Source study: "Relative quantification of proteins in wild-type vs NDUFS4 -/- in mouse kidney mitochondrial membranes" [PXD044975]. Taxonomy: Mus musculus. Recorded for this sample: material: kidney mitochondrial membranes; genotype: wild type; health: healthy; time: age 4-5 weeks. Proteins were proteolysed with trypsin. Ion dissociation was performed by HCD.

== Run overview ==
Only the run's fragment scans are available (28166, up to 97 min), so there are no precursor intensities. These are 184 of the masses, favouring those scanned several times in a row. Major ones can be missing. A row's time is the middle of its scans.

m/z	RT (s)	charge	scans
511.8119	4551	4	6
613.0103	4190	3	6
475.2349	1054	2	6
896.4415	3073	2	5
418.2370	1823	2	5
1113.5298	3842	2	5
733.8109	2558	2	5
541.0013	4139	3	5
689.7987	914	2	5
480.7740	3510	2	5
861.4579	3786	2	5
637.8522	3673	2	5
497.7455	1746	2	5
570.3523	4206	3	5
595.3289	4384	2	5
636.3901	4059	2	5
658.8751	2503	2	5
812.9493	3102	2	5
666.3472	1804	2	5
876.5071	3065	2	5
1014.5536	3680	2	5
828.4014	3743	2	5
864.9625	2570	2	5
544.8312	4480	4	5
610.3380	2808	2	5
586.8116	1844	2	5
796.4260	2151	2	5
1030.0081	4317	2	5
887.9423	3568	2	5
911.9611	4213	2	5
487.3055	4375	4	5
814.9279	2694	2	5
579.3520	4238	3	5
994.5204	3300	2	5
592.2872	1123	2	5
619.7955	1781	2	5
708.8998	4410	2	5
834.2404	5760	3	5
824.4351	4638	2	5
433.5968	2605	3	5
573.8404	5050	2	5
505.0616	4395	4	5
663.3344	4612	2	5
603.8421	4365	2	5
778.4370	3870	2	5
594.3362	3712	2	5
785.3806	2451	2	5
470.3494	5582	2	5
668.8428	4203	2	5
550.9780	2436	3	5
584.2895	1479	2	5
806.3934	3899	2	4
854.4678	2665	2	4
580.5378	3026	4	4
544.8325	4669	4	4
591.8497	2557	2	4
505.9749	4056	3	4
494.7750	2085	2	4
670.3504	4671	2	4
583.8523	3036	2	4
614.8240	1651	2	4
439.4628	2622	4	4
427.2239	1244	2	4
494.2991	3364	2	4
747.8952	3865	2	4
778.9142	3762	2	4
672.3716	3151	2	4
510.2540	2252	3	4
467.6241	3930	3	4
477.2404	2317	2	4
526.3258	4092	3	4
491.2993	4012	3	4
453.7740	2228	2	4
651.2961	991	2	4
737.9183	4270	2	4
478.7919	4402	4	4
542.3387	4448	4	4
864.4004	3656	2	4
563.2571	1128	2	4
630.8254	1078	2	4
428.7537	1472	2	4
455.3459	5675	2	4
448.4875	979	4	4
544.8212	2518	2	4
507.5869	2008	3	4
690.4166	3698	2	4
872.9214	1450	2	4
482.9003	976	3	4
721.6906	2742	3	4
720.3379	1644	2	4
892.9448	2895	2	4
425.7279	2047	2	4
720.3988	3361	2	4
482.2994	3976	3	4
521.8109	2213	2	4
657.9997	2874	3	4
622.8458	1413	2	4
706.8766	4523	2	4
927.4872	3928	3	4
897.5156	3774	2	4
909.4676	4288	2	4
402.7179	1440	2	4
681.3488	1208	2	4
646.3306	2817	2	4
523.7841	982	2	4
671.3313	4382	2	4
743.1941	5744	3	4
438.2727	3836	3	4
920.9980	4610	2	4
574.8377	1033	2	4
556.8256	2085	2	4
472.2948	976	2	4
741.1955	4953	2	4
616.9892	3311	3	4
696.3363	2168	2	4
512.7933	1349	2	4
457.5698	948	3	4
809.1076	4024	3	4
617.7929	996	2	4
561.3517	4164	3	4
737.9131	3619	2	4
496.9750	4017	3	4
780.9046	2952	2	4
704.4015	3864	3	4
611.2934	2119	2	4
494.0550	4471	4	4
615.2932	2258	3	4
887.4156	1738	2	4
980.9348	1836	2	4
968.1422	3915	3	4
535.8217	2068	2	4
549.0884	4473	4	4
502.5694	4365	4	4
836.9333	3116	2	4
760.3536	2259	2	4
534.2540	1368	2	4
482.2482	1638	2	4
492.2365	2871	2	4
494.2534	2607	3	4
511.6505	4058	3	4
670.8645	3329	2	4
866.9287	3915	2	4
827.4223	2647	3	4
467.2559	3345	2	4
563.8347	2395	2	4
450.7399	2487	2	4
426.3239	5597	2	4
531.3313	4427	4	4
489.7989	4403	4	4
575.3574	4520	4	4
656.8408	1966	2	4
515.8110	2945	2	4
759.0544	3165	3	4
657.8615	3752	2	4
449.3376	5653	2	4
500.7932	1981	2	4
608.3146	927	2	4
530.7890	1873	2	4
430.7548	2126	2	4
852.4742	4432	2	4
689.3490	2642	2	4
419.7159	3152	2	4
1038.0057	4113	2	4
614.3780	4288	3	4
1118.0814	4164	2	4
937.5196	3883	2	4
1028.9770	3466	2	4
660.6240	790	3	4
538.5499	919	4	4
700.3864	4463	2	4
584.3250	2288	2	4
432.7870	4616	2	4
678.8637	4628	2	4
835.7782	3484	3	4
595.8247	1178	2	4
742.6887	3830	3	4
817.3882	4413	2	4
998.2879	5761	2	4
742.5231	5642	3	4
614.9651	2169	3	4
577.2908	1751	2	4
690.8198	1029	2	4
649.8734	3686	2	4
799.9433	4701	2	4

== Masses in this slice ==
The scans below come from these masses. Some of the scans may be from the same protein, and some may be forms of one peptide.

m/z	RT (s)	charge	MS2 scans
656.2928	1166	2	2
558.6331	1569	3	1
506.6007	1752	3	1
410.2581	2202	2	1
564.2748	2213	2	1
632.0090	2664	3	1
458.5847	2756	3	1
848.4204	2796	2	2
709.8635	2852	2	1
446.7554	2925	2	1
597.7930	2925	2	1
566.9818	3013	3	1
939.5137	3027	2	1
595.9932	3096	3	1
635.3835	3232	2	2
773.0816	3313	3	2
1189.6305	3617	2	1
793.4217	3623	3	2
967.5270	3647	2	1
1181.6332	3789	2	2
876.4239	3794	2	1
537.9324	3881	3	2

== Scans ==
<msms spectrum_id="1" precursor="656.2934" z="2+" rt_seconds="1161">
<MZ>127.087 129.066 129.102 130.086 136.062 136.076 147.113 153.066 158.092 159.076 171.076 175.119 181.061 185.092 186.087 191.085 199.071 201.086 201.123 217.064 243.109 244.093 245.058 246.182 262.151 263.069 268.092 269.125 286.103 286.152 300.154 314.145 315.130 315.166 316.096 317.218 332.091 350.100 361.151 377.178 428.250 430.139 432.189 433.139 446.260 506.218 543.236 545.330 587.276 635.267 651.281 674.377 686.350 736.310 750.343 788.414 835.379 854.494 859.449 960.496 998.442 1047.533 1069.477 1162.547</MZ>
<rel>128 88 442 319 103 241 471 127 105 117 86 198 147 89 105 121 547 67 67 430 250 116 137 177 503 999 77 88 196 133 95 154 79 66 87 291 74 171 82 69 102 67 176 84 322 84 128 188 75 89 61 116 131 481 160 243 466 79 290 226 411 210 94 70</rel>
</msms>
Possible sequences:
  GANAYVTEEDSR (0.99)
Source protein: Serine hydrolase BPHL (Bphl, Q8R164)
Assignments:
129.07: b2
136.08: Y immonium
158.09: y1-NH3
175.12: y1
243.11: b3
262.15: y2
286.15: a4
314.15: b4
377.18: y3
506.22: y4
635.27: y5
736.31: y6
835.38: y7
998.44: y8
1069.48: y9

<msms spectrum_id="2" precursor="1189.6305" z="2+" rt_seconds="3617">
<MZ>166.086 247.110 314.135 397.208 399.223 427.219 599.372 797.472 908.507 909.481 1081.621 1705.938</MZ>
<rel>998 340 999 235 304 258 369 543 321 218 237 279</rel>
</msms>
Possible sequences:
  VM[+15.9949]PTDLPGLEDLGVQPTPLELK (0.60)
Source protein: NADH dehydrogenase [ubiquinone] 1 alpha subcomplex subunit 9, mitochondrial (Ndufa9, Q9DC69), if the peptide is right
Assignments:
247.11: b2
314.14: int PTD
397.21: int PGLE
427.22: int PTDL
599.37: y5
797.47: y7
908.51: y8-NH3
1081.62: y10
1705.94: y16

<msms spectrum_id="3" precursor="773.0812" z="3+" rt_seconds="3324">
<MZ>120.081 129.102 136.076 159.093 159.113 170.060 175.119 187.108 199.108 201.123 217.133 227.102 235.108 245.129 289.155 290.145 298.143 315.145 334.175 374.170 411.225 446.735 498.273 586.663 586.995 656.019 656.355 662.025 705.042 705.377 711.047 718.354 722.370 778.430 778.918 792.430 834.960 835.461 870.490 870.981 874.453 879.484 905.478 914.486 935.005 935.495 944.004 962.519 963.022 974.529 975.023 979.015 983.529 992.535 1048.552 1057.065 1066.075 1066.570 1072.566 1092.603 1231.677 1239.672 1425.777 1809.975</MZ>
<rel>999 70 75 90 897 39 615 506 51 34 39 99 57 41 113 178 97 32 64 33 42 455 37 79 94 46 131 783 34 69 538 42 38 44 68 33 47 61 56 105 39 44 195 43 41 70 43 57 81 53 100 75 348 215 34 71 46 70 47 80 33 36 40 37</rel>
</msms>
Possible sequences:
  SVFPEAIIIRPSDIFGREDR (0.90)
Source protein: NADH dehydrogenase [ubiquinone] 1 alpha subcomplex subunit 9, mitochondrial (Ndufa9, Q9DC69)
Assignments:
120.08: F immonium
159.11: a2
175.12: y1
187.11: b2
199.11: int PE-CO
217.13: int FP-CO
227.10: int PE
245.13: int FP
290.15: y2
334.18: b3
374.17: int FPE
411.23: int PEAI
446.74: y7²⁺
662.03: y17³⁺
711.05: y18³⁺
722.37: y12-NH3²⁺
778.43: y13-H2O²⁺
778.92: y13-NH3²⁺
834.96: b15-NH3²⁺
835.46: y14-NH3²⁺
870.49: y15-H2O²⁺
870.98: y15-NH3²⁺
874.45: y7-H2O
879.48: y15²⁺
935.01: y16-H2O²⁺
935.50: y16-NH3²⁺
944.00: y16²⁺
983.53: y17-H2O²⁺
992.54: y17²⁺
1057.07: y18-H2O²⁺
1066.08: y18²⁺
1066.57: y18²⁺ 13C
1425.78: b13

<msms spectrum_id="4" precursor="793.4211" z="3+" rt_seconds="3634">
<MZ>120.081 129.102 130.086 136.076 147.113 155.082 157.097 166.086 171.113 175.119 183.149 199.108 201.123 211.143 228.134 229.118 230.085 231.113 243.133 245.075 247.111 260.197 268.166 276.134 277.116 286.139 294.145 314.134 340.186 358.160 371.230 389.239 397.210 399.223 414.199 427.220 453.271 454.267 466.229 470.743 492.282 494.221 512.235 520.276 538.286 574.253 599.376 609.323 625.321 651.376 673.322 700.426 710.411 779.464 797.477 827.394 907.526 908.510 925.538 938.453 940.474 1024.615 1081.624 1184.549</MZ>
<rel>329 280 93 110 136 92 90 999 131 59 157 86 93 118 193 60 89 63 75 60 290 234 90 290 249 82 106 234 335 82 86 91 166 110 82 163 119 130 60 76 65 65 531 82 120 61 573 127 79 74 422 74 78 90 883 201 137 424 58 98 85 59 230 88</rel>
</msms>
Possible sequences:
  VM[+15.9949]PTDLPGLEDLGVQPTPLELK (0.99)
Source protein: NADH dehydrogenase [ubiquinone] 1 alpha subcomplex subunit 9, mitochondrial (Ndufa9, Q9DC69)
Assignments:
129.10: y1-H2O
130.09: y1-NH3
147.11: y1
247.11: b2
260.20: y2
268.17: int LPG
286.14: int DLG
314.13: int PTD
340.19: int PLE
358.16: int LED
371.23: y3-H2O
389.24: y3
397.21: int PGLE
427.22: int PTDL
453.27: int PLEL
454.27: y8-H2O²⁺
512.24: int PGLED
538.29: int PTPLE
599.38: y5
609.32: b6-CH4SO
625.32: int PGLEDL
673.32: b6
700.43: y6
779.46: y7-H2O
797.48: y7
827.39: b8
907.53: y8-H2O
908.51: y8-NH3
925.54: y8
940.47: b9
1081.62: y10
1184.55: b11

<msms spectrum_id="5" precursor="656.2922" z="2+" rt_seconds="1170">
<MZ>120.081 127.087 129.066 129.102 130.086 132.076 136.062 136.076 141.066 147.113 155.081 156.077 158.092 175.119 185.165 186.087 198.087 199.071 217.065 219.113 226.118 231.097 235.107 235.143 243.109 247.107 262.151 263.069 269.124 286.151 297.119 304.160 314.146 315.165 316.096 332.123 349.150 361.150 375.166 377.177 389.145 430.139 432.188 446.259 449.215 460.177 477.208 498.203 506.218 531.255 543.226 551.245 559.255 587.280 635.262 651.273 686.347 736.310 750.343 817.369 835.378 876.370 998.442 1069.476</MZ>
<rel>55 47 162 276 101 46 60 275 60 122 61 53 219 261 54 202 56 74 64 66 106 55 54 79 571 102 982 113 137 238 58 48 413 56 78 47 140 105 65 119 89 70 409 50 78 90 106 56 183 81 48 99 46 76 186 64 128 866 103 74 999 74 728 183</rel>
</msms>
The same precursor as scan 1 and at about the same time. Recurring here: that scan's y2, y3, y4, y5, y6, y7, y8 and y9.
Possible sequences:
  GANAYVTEEDSR (0.99)
Source protein: Serine hydrolase BPHL (Bphl, Q8R164)
Assignments:
129.07: b2
136.08: Y immonium
158.09: y1-NH3
175.12: y1
186.09: int AN
231.10: int TE
235.11: int AY
243.11: b3
262.15: y2
286.15: a4
297.12: b4-NH3
314.15: b4
349.15: int NAY
377.18: y3
449.22: a5
460.18: b5-NH3
477.21: b5
506.22: y4
559.26: b6-NH3
635.26: y5
736.31: y6
817.37: y7-H2O
835.38: y7
998.44: y8
1069.48: y9

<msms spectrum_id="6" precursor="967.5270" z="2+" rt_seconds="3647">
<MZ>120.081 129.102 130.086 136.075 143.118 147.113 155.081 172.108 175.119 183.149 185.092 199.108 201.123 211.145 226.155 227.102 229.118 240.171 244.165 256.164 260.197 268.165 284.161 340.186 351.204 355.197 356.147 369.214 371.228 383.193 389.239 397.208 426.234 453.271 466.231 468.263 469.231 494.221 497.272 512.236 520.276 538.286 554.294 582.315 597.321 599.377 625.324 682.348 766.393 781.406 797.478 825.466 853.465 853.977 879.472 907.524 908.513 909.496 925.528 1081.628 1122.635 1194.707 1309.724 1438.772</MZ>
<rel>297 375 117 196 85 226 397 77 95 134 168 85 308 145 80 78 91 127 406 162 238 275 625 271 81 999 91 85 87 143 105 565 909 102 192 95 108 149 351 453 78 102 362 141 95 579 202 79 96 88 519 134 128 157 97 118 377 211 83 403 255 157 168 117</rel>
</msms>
Relative to scan 4, this peptide measures about 444.20 Da lighter. Recurring here: scan 4's y1, y2, y3, y5, y7, y8 and y10. Shifted by that mass: scan 4's b6 to 229.12 (b2 here), b8 to 383.19 (b4 here).
Possible sequences:
  DLPGLEDLGVQPTPLELK (0.99)
Source protein: NADH dehydrogenase [ubiquinone] 1 alpha subcomplex subunit 9, mitochondrial (Ndufa9, Q9DC69)
Assignments:
129.10: y1-H2O
130.09: y1-NH3
147.11: y1
201.12: a2
229.12: b2
260.20: y2
268.17: int LPG
340.19: int PLE
355.20: a4
371.23: y3-H2O
383.19: b4
389.24: y3
397.21: int PGLE
426.23: int VQPT
453.27: int PLEL
512.24: int PGLED
538.29: int PTPLE
597.32: a6
599.38: y5
625.32: b6
797.48: y7
853.47: y16²⁺
907.52: y8-H2O
908.51: y8-NH3
925.53: y8
1081.63: y10
1194.71: y11
1309.72: y12
1438.77: y13

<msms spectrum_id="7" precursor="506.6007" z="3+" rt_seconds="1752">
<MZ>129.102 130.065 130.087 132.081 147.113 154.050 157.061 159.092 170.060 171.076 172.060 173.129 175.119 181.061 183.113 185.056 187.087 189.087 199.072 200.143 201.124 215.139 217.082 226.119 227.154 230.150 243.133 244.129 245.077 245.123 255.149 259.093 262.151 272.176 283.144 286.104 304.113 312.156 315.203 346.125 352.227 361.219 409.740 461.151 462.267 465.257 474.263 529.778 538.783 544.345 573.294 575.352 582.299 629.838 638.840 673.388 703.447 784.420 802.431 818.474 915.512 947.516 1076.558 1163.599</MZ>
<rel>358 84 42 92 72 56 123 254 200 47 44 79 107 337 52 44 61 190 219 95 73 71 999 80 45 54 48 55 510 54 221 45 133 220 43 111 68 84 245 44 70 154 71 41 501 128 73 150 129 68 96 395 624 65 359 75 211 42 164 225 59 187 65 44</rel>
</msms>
Possible sequences:
  WLSSEIEETKPAK (0.90)
Source protein: NADH dehydrogenase [ubiquinone] 1 alpha subcomplex subunit 9, mitochondrial (Ndufa9, Q9DC69)
Assignments:
129.10: y1-H2O
130.09: y1-NH3
147.11: y1
159.09: W immonium
201.12: y2-NH3
272.18: a2
315.20: y3
544.35: y5
673.39: y6
784.42: y7-H2O
802.43: y7
915.51: y8

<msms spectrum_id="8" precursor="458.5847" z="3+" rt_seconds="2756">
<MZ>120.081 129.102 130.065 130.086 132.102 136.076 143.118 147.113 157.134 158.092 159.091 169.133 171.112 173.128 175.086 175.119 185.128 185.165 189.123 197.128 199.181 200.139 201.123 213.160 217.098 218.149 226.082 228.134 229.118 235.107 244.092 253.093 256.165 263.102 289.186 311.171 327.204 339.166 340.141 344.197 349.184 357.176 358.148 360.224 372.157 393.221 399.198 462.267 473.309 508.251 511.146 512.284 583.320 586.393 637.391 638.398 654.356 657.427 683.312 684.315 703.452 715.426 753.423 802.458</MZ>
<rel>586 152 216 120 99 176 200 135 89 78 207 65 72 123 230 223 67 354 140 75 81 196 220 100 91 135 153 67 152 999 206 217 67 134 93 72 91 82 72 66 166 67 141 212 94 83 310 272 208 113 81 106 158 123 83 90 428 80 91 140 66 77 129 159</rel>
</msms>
Possible sequences:
  WSDGGITALIAAAK (0.99)
Source protein: Serine hydrolase BPHL (Bphl, Q8R164)
Assignments:
129.10: y1-H2O
130.09: y1-NH3
147.11: y1
159.09: W immonium
200.14: y2-H2O
201.12: y2-NH3
218.15: y2
289.19: y3
360.22: y4
473.31: y5
586.39: y6
657.43: y7

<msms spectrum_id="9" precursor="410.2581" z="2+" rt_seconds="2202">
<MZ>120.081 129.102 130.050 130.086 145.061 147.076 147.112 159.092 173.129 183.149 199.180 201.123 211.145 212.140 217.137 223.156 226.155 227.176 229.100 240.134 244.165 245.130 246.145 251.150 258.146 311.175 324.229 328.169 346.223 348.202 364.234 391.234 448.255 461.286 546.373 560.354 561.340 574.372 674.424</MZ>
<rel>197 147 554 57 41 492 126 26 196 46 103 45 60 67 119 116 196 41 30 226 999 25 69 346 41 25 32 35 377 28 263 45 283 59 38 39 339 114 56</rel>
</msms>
Possible sequences:
  HLLPLVQ (0.95)
Source protein: Serine hydrolase BPHL (Bphl, Q8R164) (or a close relative)
Assignments:
130.05: y1-NH3
147.08: y1
223.16: a2
246.15: y2
251.15: b2
324.23: int LLP
346.22: b3-H2O
364.23: b3
461.29: b4
546.37: a5
574.37: b5

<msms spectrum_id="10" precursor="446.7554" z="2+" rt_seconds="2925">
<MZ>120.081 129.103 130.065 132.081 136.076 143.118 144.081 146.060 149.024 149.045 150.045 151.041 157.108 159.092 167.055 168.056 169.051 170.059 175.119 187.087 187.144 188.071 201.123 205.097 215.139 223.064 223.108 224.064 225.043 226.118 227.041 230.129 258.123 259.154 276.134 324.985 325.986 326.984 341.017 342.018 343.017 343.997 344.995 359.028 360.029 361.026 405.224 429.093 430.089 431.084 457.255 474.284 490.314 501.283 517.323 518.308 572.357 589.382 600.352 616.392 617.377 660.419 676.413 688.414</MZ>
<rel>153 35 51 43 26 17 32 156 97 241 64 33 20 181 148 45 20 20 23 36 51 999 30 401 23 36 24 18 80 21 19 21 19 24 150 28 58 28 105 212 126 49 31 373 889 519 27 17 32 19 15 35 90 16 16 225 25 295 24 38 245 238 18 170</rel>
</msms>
Possible sequences:
  RFTLVAW (0.90)
Source protein: Serine hydrolase BPHL (Bphl, Q8R164)
Assignments:
120.08: F immonium
159.09: W immonium
187.09: y1-H2O
205.10: y1
258.12: y2-H2O
276.13: y2
405.22: b3
490.31: a4
501.28: b4-NH3
518.31: b4
589.38: a5
600.35: b5-NH3
617.38: b5
660.42: a6
688.41: b6

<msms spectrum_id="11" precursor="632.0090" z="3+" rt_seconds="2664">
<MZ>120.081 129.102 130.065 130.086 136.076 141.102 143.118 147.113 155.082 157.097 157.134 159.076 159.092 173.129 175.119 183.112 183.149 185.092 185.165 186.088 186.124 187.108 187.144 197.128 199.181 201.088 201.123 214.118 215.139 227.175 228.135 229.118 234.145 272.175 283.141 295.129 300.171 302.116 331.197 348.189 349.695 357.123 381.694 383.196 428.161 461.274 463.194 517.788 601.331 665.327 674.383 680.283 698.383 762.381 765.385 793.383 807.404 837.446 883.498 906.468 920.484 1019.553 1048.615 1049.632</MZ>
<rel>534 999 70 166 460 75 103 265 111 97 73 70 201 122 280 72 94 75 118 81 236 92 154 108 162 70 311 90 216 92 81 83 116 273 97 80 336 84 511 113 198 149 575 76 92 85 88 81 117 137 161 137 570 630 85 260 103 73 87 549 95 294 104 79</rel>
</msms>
Possible sequences:
  VGEGEHAILLLPGM[+15.9949]LGSGK (0.99)
Source protein: Serine hydrolase BPHL (Bphl, Q8R164)
Assignments:
129.10: a2
130.09: y1-NH3
147.11: y1
157.10: b2
186.12: y2-H2O
187.11: y2-NH3
302.12: int PGM[+15.9949]
348.19: y4
349.70: y8-CH4SO²⁺
381.69: y8²⁺
461.27: y5
601.33: y7-CH4SO
665.33: y7
698.38: y8-CH4SO
762.38: y8
765.39: a8
793.38: b8
906.47: b9
1019.55: b10

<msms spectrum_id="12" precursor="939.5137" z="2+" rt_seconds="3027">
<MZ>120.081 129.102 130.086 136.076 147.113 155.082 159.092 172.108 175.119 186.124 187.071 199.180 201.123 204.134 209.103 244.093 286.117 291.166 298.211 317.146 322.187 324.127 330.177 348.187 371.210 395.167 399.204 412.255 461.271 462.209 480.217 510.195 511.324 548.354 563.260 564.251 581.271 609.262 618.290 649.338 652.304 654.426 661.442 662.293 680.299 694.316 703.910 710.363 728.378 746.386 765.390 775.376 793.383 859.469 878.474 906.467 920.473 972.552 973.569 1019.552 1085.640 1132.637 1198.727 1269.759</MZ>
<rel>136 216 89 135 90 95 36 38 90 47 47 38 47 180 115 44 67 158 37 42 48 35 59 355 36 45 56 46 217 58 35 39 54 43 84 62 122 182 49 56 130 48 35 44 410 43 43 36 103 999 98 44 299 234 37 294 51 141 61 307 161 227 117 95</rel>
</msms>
Against scan 11, this peptide measures about 15.99 Da lighter. Recurring here: that scan's b8, b9, b10, y1, y4 and y5. Moved by the same mass: scan 11's y7 to 649.34, y8 to 746.39.
Possible sequences:
  VGEGEHAILLLPGMLGSGK (0.99)
Source protein: Serine hydrolase BPHL (Bphl, Q8R164)
Assignments:
129.10: a2
130.09: y1-NH3
147.11: y1
155.08: int PG
186.12: y2-H2O
187.07: int GE
204.13: y2
209.10: int HA
244.09: int GEG
291.17: y3
298.21: int AIL
322.19: int HAI
324.13: int GEH
330.18: y4-H2O
348.19: y4
395.17: int GEHA
399.20: int LPGM
461.27: y5
581.27: a6
609.26: b6
649.34: y7
652.30: a7
662.29: b7-H2O
680.30: b7
703.91: y14²⁺
728.38: y8-H2O
746.39: y8
765.39: a8
775.38: b8-H2O
793.38: b8
859.47: y9
878.47: a9
906.47: b9
972.55: y10
1019.55: b10
1085.64: y11
1132.64: b11
1198.73: y12
1269.76: y13

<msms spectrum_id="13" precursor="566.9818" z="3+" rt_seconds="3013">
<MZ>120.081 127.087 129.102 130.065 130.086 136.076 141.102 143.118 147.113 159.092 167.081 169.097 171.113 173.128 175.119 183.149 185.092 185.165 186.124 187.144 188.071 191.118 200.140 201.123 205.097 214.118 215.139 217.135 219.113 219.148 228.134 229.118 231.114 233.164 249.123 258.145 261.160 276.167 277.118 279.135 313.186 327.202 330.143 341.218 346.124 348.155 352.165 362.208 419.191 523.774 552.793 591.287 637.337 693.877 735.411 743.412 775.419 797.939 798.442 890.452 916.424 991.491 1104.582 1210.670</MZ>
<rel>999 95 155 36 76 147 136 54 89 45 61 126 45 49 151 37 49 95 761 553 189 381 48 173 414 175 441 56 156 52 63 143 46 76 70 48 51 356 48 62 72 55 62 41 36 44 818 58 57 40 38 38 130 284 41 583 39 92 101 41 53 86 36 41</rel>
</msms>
Possible sequences:
  NVVINLIGREWETR (0.99)
Source protein: NADH dehydrogenase [ubiquinone] 1 alpha subcomplex subunit 9, mitochondrial (Ndufa9, Q9DC69)
Assignments:
159.09: W immonium
175.12: y1
186.12: a2
214.12: b2
276.17: y2
313.19: b3
327.20: int VIN
341.22: int INL
523.77: y8²⁺
591.29: y4
637.34: y10²⁺
693.88: y11²⁺
743.41: y12²⁺
916.42: y7-NH3

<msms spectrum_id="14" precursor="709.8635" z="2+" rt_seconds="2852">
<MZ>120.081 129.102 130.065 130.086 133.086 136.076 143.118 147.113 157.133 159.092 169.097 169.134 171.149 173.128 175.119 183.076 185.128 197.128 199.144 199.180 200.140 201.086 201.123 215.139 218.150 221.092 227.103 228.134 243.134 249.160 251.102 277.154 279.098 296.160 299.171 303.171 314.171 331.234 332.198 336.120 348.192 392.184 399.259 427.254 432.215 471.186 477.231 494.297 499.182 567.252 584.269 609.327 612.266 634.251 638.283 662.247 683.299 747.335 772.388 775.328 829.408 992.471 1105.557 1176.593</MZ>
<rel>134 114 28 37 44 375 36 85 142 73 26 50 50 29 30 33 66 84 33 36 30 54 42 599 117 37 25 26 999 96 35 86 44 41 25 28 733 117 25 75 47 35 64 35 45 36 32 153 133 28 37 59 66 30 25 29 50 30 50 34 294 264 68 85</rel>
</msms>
Possible sequences:
  LEALYGYDYLAK (0.99)
Source protein: Serine hydrolase BPHL (Bphl, Q8R164)
Assignments:
129.10: y1-H2O
130.09: y1-NH3
136.08: Y immonium
147.11: y1
157.13: int AL-CO
183.08: int EA-H2O
185.13: int AL
200.14: y2-H2O
201.09: int EA
201.12: y2-NH3
215.14: a2
218.15: y2
221.09: int YG
243.13: b2
249.16: int LY-CO
251.10: int YD-CO
277.15: int LY
279.10: int YD
296.16: b3-H2O
314.17: b3
331.23: y3
336.12: int GYD
348.19: int ALY
392.18: int DYL
399.26: a4
427.25: b4
477.23: int EALY
494.30: y4
499.18: int YGYD
609.33: y5
772.39: y6
829.41: y7
992.47: y8
1105.56: y9
1176.59: y10

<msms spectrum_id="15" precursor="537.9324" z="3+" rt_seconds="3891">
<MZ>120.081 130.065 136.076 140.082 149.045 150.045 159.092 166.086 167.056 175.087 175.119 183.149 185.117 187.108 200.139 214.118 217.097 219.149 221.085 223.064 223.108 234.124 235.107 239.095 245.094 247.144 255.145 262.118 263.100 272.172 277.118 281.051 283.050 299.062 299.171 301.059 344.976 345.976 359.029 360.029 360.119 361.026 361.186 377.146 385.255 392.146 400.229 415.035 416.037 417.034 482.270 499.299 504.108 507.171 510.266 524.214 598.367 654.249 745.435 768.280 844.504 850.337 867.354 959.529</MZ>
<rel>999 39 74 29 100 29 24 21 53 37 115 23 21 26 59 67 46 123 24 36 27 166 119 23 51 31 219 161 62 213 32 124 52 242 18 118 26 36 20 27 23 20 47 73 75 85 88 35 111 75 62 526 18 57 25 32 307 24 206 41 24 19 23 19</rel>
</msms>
Possible sequences:
  NFDFEDVFVNIPR (0.99)
Source protein: NADH dehydrogenase [ubiquinone] 1 alpha subcomplex subunit 9, mitochondrial (Ndufa9, Q9DC69)
Assignments:
120.08: F immonium
175.12: y1
214.12: int VN
219.15: int VF-CO
234.12: a2
235.11: int FD-CO
245.09: b2-NH3
247.14: int VF
255.15: y2-NH3
262.12: b2
263.10: int FD
272.17: y2
277.12: int FE
360.12: b3-NH3
361.19: int FVN
377.15: b3
385.26: y3
392.15: int DFE
482.27: y4-NH3
499.30: y4
507.17: int DFED
524.21: b4
598.37: y5
745.44: y6
768.28: b6
844.50: y7
867.35: b7
959.53: y8

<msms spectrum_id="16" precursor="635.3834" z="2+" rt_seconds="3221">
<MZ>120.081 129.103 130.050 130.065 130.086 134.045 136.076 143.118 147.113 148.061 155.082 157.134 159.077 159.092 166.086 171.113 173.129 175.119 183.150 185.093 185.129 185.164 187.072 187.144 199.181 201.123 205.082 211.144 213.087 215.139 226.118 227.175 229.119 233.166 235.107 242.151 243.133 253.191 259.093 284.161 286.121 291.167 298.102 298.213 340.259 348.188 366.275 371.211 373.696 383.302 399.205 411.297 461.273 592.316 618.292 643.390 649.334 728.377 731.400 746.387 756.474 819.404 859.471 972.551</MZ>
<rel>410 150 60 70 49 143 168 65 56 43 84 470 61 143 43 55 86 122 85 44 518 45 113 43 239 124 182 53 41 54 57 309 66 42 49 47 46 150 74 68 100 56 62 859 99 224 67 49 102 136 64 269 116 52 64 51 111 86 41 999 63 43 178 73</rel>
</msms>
Against scan 12, this peptide measures about 608.26 Da lighter. Recurring here: scan 12's y1, y3, y4, y5, y7, y8, y9 and y10. Moved by the same mass: that scan's b8 to 185.13 (b2 here), b9 to 298.21 (b3 here), b10 to 411.30 (b4 here).
Possible sequences:
  AILLLPGMLGSGK (0.99)
Source protein: Serine hydrolase BPHL (Bphl, Q8R164)
Assignments:
129.10: y1-H2O
130.09: y1-NH3
143.12: int LG-CO
147.11: y1
155.08: int PG
157.13: a2
171.11: int LG
183.15: int LP-CO
185.13: b2
199.18: int IL-CO
211.14: int LP
227.18: int IL
286.12: int PGM
291.17: y3
298.21: b3
340.26: int ILL
348.19: y4
373.70: y8²⁺
383.30: a4
399.21: int LPGM
411.30: b4
461.27: y5
592.32: y6
649.33: y7
728.38: y8-H2O
746.39: y8
859.47: y9
972.55: y10

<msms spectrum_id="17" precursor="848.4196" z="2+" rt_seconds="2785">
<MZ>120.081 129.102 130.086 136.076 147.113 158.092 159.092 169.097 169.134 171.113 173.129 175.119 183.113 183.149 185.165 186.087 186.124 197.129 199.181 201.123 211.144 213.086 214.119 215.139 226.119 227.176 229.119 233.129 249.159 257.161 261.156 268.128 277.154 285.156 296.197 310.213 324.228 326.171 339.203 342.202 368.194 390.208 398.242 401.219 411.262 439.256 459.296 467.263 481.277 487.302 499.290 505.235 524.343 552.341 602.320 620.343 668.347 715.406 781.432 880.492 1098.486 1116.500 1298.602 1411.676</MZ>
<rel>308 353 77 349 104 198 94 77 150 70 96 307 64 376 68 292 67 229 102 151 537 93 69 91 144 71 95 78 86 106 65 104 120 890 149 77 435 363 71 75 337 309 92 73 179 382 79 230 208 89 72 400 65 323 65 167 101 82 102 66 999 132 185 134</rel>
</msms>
Possible sequences: unassigned

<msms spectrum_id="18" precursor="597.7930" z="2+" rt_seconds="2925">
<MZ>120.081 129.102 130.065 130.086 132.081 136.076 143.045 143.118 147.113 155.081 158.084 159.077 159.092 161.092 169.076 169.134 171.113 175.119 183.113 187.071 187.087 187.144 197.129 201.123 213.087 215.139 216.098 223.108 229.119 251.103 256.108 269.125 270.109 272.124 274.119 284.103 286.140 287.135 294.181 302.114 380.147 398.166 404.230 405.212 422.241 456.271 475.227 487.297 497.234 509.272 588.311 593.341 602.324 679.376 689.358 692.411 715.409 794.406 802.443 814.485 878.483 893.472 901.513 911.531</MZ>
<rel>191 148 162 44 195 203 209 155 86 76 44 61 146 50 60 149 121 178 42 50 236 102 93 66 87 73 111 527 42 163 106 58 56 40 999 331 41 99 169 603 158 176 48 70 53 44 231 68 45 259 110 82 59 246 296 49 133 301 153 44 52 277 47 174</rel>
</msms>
Possible sequences:
  DWVDGISQFK (0.99)
Source protein: Serine hydrolase BPHL (Bphl, Q8R164)
Assignments:
120.08: F immonium
129.10: y1-H2O
130.09: y1-NH3
147.11: y1
159.09: W immonium
272.12: int VDG
274.12: a2
284.10: b2-H2O
286.14: int DGI
294.18: y2
302.11: b2
404.23: y3-H2O
405.21: y3-NH3
422.24: y3
509.27: y4
679.38: y6
794.41: y7
893.47: y8

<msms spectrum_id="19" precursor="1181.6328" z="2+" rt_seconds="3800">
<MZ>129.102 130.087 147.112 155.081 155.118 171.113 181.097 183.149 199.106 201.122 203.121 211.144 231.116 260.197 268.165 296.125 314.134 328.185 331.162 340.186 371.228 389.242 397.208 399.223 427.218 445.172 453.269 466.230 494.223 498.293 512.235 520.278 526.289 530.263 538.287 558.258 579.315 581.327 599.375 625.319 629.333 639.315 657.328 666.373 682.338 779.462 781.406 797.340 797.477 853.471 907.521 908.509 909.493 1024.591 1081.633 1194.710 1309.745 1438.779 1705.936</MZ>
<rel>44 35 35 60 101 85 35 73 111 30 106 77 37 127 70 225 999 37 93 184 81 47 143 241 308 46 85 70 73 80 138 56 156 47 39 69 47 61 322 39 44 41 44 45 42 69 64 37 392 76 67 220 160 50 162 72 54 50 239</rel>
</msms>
Against scan 4, the neutral mass is about 15.99 Da lighter. Recurring here: scan 4's y1, y2, y3, y5, y7 and y10. Shifted by that mass: that scan's b2 to 231.12, b6 to 657.33.
Possible sequences:
  VMPTDLPGLEDLGVQPTPLELK (0.99)
Source protein: NADH dehydrogenase [ubiquinone] 1 alpha subcomplex subunit 9, mitochondrial (Ndufa9, Q9DC69)
Assignments:
129.10: y1-H2O
130.09: y1-NH3
147.11: y1
203.12: a2
231.12: b2
260.20: y2
268.17: int LPG
296.13: int PTD-H2O
314.13: int PTD
340.19: int PLE
371.23: y3-H2O
389.24: y3
397.21: int PGLE
427.22: int PTDL
445.17: int MPTD
453.27: int PLEL
512.24: int PGLED
538.29: int PTPLE
599.38: y5
625.32: int PGLEDL
629.33: a6
639.32: b6-H2O
657.33: b6
779.46: y7-H2O
797.48: y7
853.47: y16²⁺
907.52: y8-H2O
908.51: y8-NH3
1081.63: y10
1194.71: y11
1309.75: y12
1438.78: y13
1705.94: y16

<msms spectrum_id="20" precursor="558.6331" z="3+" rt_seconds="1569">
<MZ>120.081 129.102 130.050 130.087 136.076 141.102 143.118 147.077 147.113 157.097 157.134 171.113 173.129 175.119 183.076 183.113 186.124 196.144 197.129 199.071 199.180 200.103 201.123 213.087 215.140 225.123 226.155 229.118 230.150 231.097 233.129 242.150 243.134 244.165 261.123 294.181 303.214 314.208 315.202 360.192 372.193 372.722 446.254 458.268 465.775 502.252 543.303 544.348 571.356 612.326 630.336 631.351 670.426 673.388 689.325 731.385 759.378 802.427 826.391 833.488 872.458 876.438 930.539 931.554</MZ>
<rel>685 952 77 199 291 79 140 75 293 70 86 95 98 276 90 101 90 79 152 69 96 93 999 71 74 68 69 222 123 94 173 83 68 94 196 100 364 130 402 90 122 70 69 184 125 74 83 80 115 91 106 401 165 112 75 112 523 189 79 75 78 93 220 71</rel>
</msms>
Relative to scan 7, the neutral mass is about 156.10 Da heavier. Shared peaks include scan 7's y1, y3, y5, y6 and y7.
Possible sequences:
  RWLSSEIEETKPAK (0.99)
Source protein: NADH dehydrogenase [ubiquinone] 1 alpha subcomplex subunit 9, mitochondrial (Ndufa9, Q9DC69)
Assignments:
129.10: y1-H2O
130.09: y1-NH3
147.11: y1
201.12: y2-NH3
315.20: y3
543.30: b4
544.35: y5
612.33: b5-H2O
630.34: b5
673.39: y6
731.39: a6
759.38: b6
802.43: y7
872.46: b7

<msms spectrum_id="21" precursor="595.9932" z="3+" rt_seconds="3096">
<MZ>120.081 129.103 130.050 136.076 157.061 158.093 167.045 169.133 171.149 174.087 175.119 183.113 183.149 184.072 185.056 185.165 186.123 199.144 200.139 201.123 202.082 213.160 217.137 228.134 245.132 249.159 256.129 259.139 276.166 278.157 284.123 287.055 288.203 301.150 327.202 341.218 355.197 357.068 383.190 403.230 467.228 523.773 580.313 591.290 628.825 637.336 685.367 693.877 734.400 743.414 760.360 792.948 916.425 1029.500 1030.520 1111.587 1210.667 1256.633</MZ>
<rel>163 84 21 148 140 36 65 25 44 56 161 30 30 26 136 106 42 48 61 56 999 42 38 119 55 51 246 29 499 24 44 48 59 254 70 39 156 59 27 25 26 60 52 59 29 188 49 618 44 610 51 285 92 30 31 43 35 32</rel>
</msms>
Against scan 13, the neutral mass is about 87.03 Da heavier. Recurring here: that scan's y1, y2, y4, y8²⁺, y10²⁺, y11²⁺ and y12²⁺. Shifted by that mass: that scan's b2 to 301.15 (b3 here).
Possible sequences:
  SNVVINLIGREWETR (0.99)
Source protein: NADH dehydrogenase [ubiquinone] 1 alpha subcomplex subunit 9, mitochondrial (Ndufa9, Q9DC69)
Assignments:
158.09: y1-NH3
171.15: int VV-CO
174.09: a2
175.12: y1
184.07: b2-H2O
185.06: b2-NH3
185.17: int VI-CO
199.14: int VV
200.14: int IN-CO
202.08: b2
213.16: int VI
228.13: int IN
259.14: y2-NH3
276.17: y2
284.12: b3-NH3
301.15: b3
327.20: int VIN
341.22: int INL
383.19: b4-NH3
467.23: y7²⁺
523.77: y8²⁺
580.31: y9²⁺
591.29: y4
628.83: y10-NH3²⁺
637.34: y10²⁺
685.37: y11-NH3²⁺
693.88: y11²⁺
734.40: y12-H2O²⁺
743.41: y12²⁺
792.95: y13²⁺
916.43: y7-NH3
1256.63: y10-NH3

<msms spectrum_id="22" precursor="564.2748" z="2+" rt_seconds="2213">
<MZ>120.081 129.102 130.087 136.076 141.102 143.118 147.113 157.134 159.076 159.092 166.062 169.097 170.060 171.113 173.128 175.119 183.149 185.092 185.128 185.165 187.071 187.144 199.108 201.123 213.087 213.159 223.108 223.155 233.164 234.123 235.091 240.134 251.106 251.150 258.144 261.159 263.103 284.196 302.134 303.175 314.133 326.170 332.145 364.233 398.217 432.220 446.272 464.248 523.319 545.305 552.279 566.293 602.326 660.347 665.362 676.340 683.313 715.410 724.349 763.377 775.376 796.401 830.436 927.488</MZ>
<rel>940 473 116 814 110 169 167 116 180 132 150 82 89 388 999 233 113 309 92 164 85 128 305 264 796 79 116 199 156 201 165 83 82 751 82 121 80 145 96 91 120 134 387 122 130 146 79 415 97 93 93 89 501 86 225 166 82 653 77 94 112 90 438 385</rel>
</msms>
Possible sequences:
  IHISDVMPTD (0.90)
Source protein: NADH dehydrogenase [ubiquinone] 1 alpha subcomplex subunit 9, mitochondrial (Ndufa9, Q9DC69)
Assignments:
223.16: a2
235.09: y2
251.15: b2
314.13: y3-H2O
332.15: y3
364.23: b3
566.29: b5
665.36: b6
796.40: b7

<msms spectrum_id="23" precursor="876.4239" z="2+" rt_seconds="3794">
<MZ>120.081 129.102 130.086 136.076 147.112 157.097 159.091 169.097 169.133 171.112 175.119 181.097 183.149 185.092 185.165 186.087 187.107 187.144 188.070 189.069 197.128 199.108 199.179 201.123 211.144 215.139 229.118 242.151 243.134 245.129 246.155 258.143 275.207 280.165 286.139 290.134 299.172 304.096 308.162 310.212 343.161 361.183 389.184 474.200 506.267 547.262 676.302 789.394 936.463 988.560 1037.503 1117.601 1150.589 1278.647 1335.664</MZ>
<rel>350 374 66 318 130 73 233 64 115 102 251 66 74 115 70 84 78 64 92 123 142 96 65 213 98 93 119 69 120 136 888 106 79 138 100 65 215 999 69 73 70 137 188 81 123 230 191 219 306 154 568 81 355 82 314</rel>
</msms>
Possible sequences:
  MGDLGQLTFLEWDAR (0.99)
Source protein: NADH dehydrogenase [ubiquinone] 1 alpha subcomplex subunit 9, mitochondrial (Ndufa9, Q9DC69)
Assignments:
120.08: F immonium
159.09: W immonium
171.11: int LG
175.12: y1
186.09: int GQ
187.14: int LT-CO
189.07: b2
197.13: int LT-H2O
201.12: int DL-CO
215.14: int LT
229.12: int DL
242.15: int QL
243.13: int LE
246.16: y2
286.14: int GDL
299.17: int LGQ
304.10: b3
343.16: int GDLG
361.18: y3
474.20: b5
547.26: y4
676.30: y5
789.39: y6
936.46: y7
1037.50: y8
1150.59: y9
1278.65: y10
1335.66: y11

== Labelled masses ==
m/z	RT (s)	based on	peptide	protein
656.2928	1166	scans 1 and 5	GANAYVTEEDSR	Bphl
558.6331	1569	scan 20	RWLSSEIEETKPAK	Ndufa9
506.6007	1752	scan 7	WLSSEIEETKPAK	Ndufa9
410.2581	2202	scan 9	HLLPLVQ	Bphl (or a close relative)
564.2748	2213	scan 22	IHISDVMPTD	Ndufa9
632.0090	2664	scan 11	VGEGEHAILLLPGM[+15.9949]LGSGK	Bphl
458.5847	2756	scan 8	WSDGGITALIAAAK	Bphl
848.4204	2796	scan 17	unlabelled	-
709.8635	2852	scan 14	LEALYGYDYLAK	Bphl
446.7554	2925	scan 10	RFTLVAW	Bphl
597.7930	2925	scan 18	DWVDGISQFK	Bphl
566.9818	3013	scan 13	NVVINLIGREWETR	Ndufa9
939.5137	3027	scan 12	VGEGEHAILLLPGMLGSGK	Bphl
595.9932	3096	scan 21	SNVVINLIGREWETR	Ndufa9
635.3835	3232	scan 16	AILLLPGMLGSGK	Bphl
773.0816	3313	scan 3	SVFPEAIIIRPSDIFGREDR	Ndufa9
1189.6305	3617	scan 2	VM[+15.9949]PTDLPGLEDLGVQPTPLELK (uncertain)	Ndufa9, if the peptide is right
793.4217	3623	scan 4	VM[+15.9949]PTDLPGLEDLGVQPTPLELK	Ndufa9
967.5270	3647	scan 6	DLPGLEDLGVQPTPLELK	Ndufa9
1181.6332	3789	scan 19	VMPTDLPGLEDLGVQPTPLELK	Ndufa9
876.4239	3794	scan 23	MGDLGQLTFLEWDAR	Ndufa9
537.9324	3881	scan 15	NFDFEDVFVNIPR	Ndufa9

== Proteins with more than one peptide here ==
- Scans 1, 5, 8, 9, 10, 11, 12, 14, 16 and 18: 8 peptides of Serine hydrolase BPHL (Bphl, Q8R164). These scans cover residues 56-74, 88-94, 138-151, 163-174, 193-204, 208-217 and 227-233 of its 291 residues. 1 of the peptides could also come from a close relative.
- Scans 3, 4, 6, 7, 13, 15, 19, 20, 21, 22 and 23: 10 peptides of NADH dehydrogenase [ubiquinone] 1 alpha subcomplex subunit 9, mitochondrial (Ndufa9, Q9DC69). These scans cover residues 97-111, 123-150, 193-212, 322-348 and 360-373 of its 377 residues. Scan 2 may belong here too.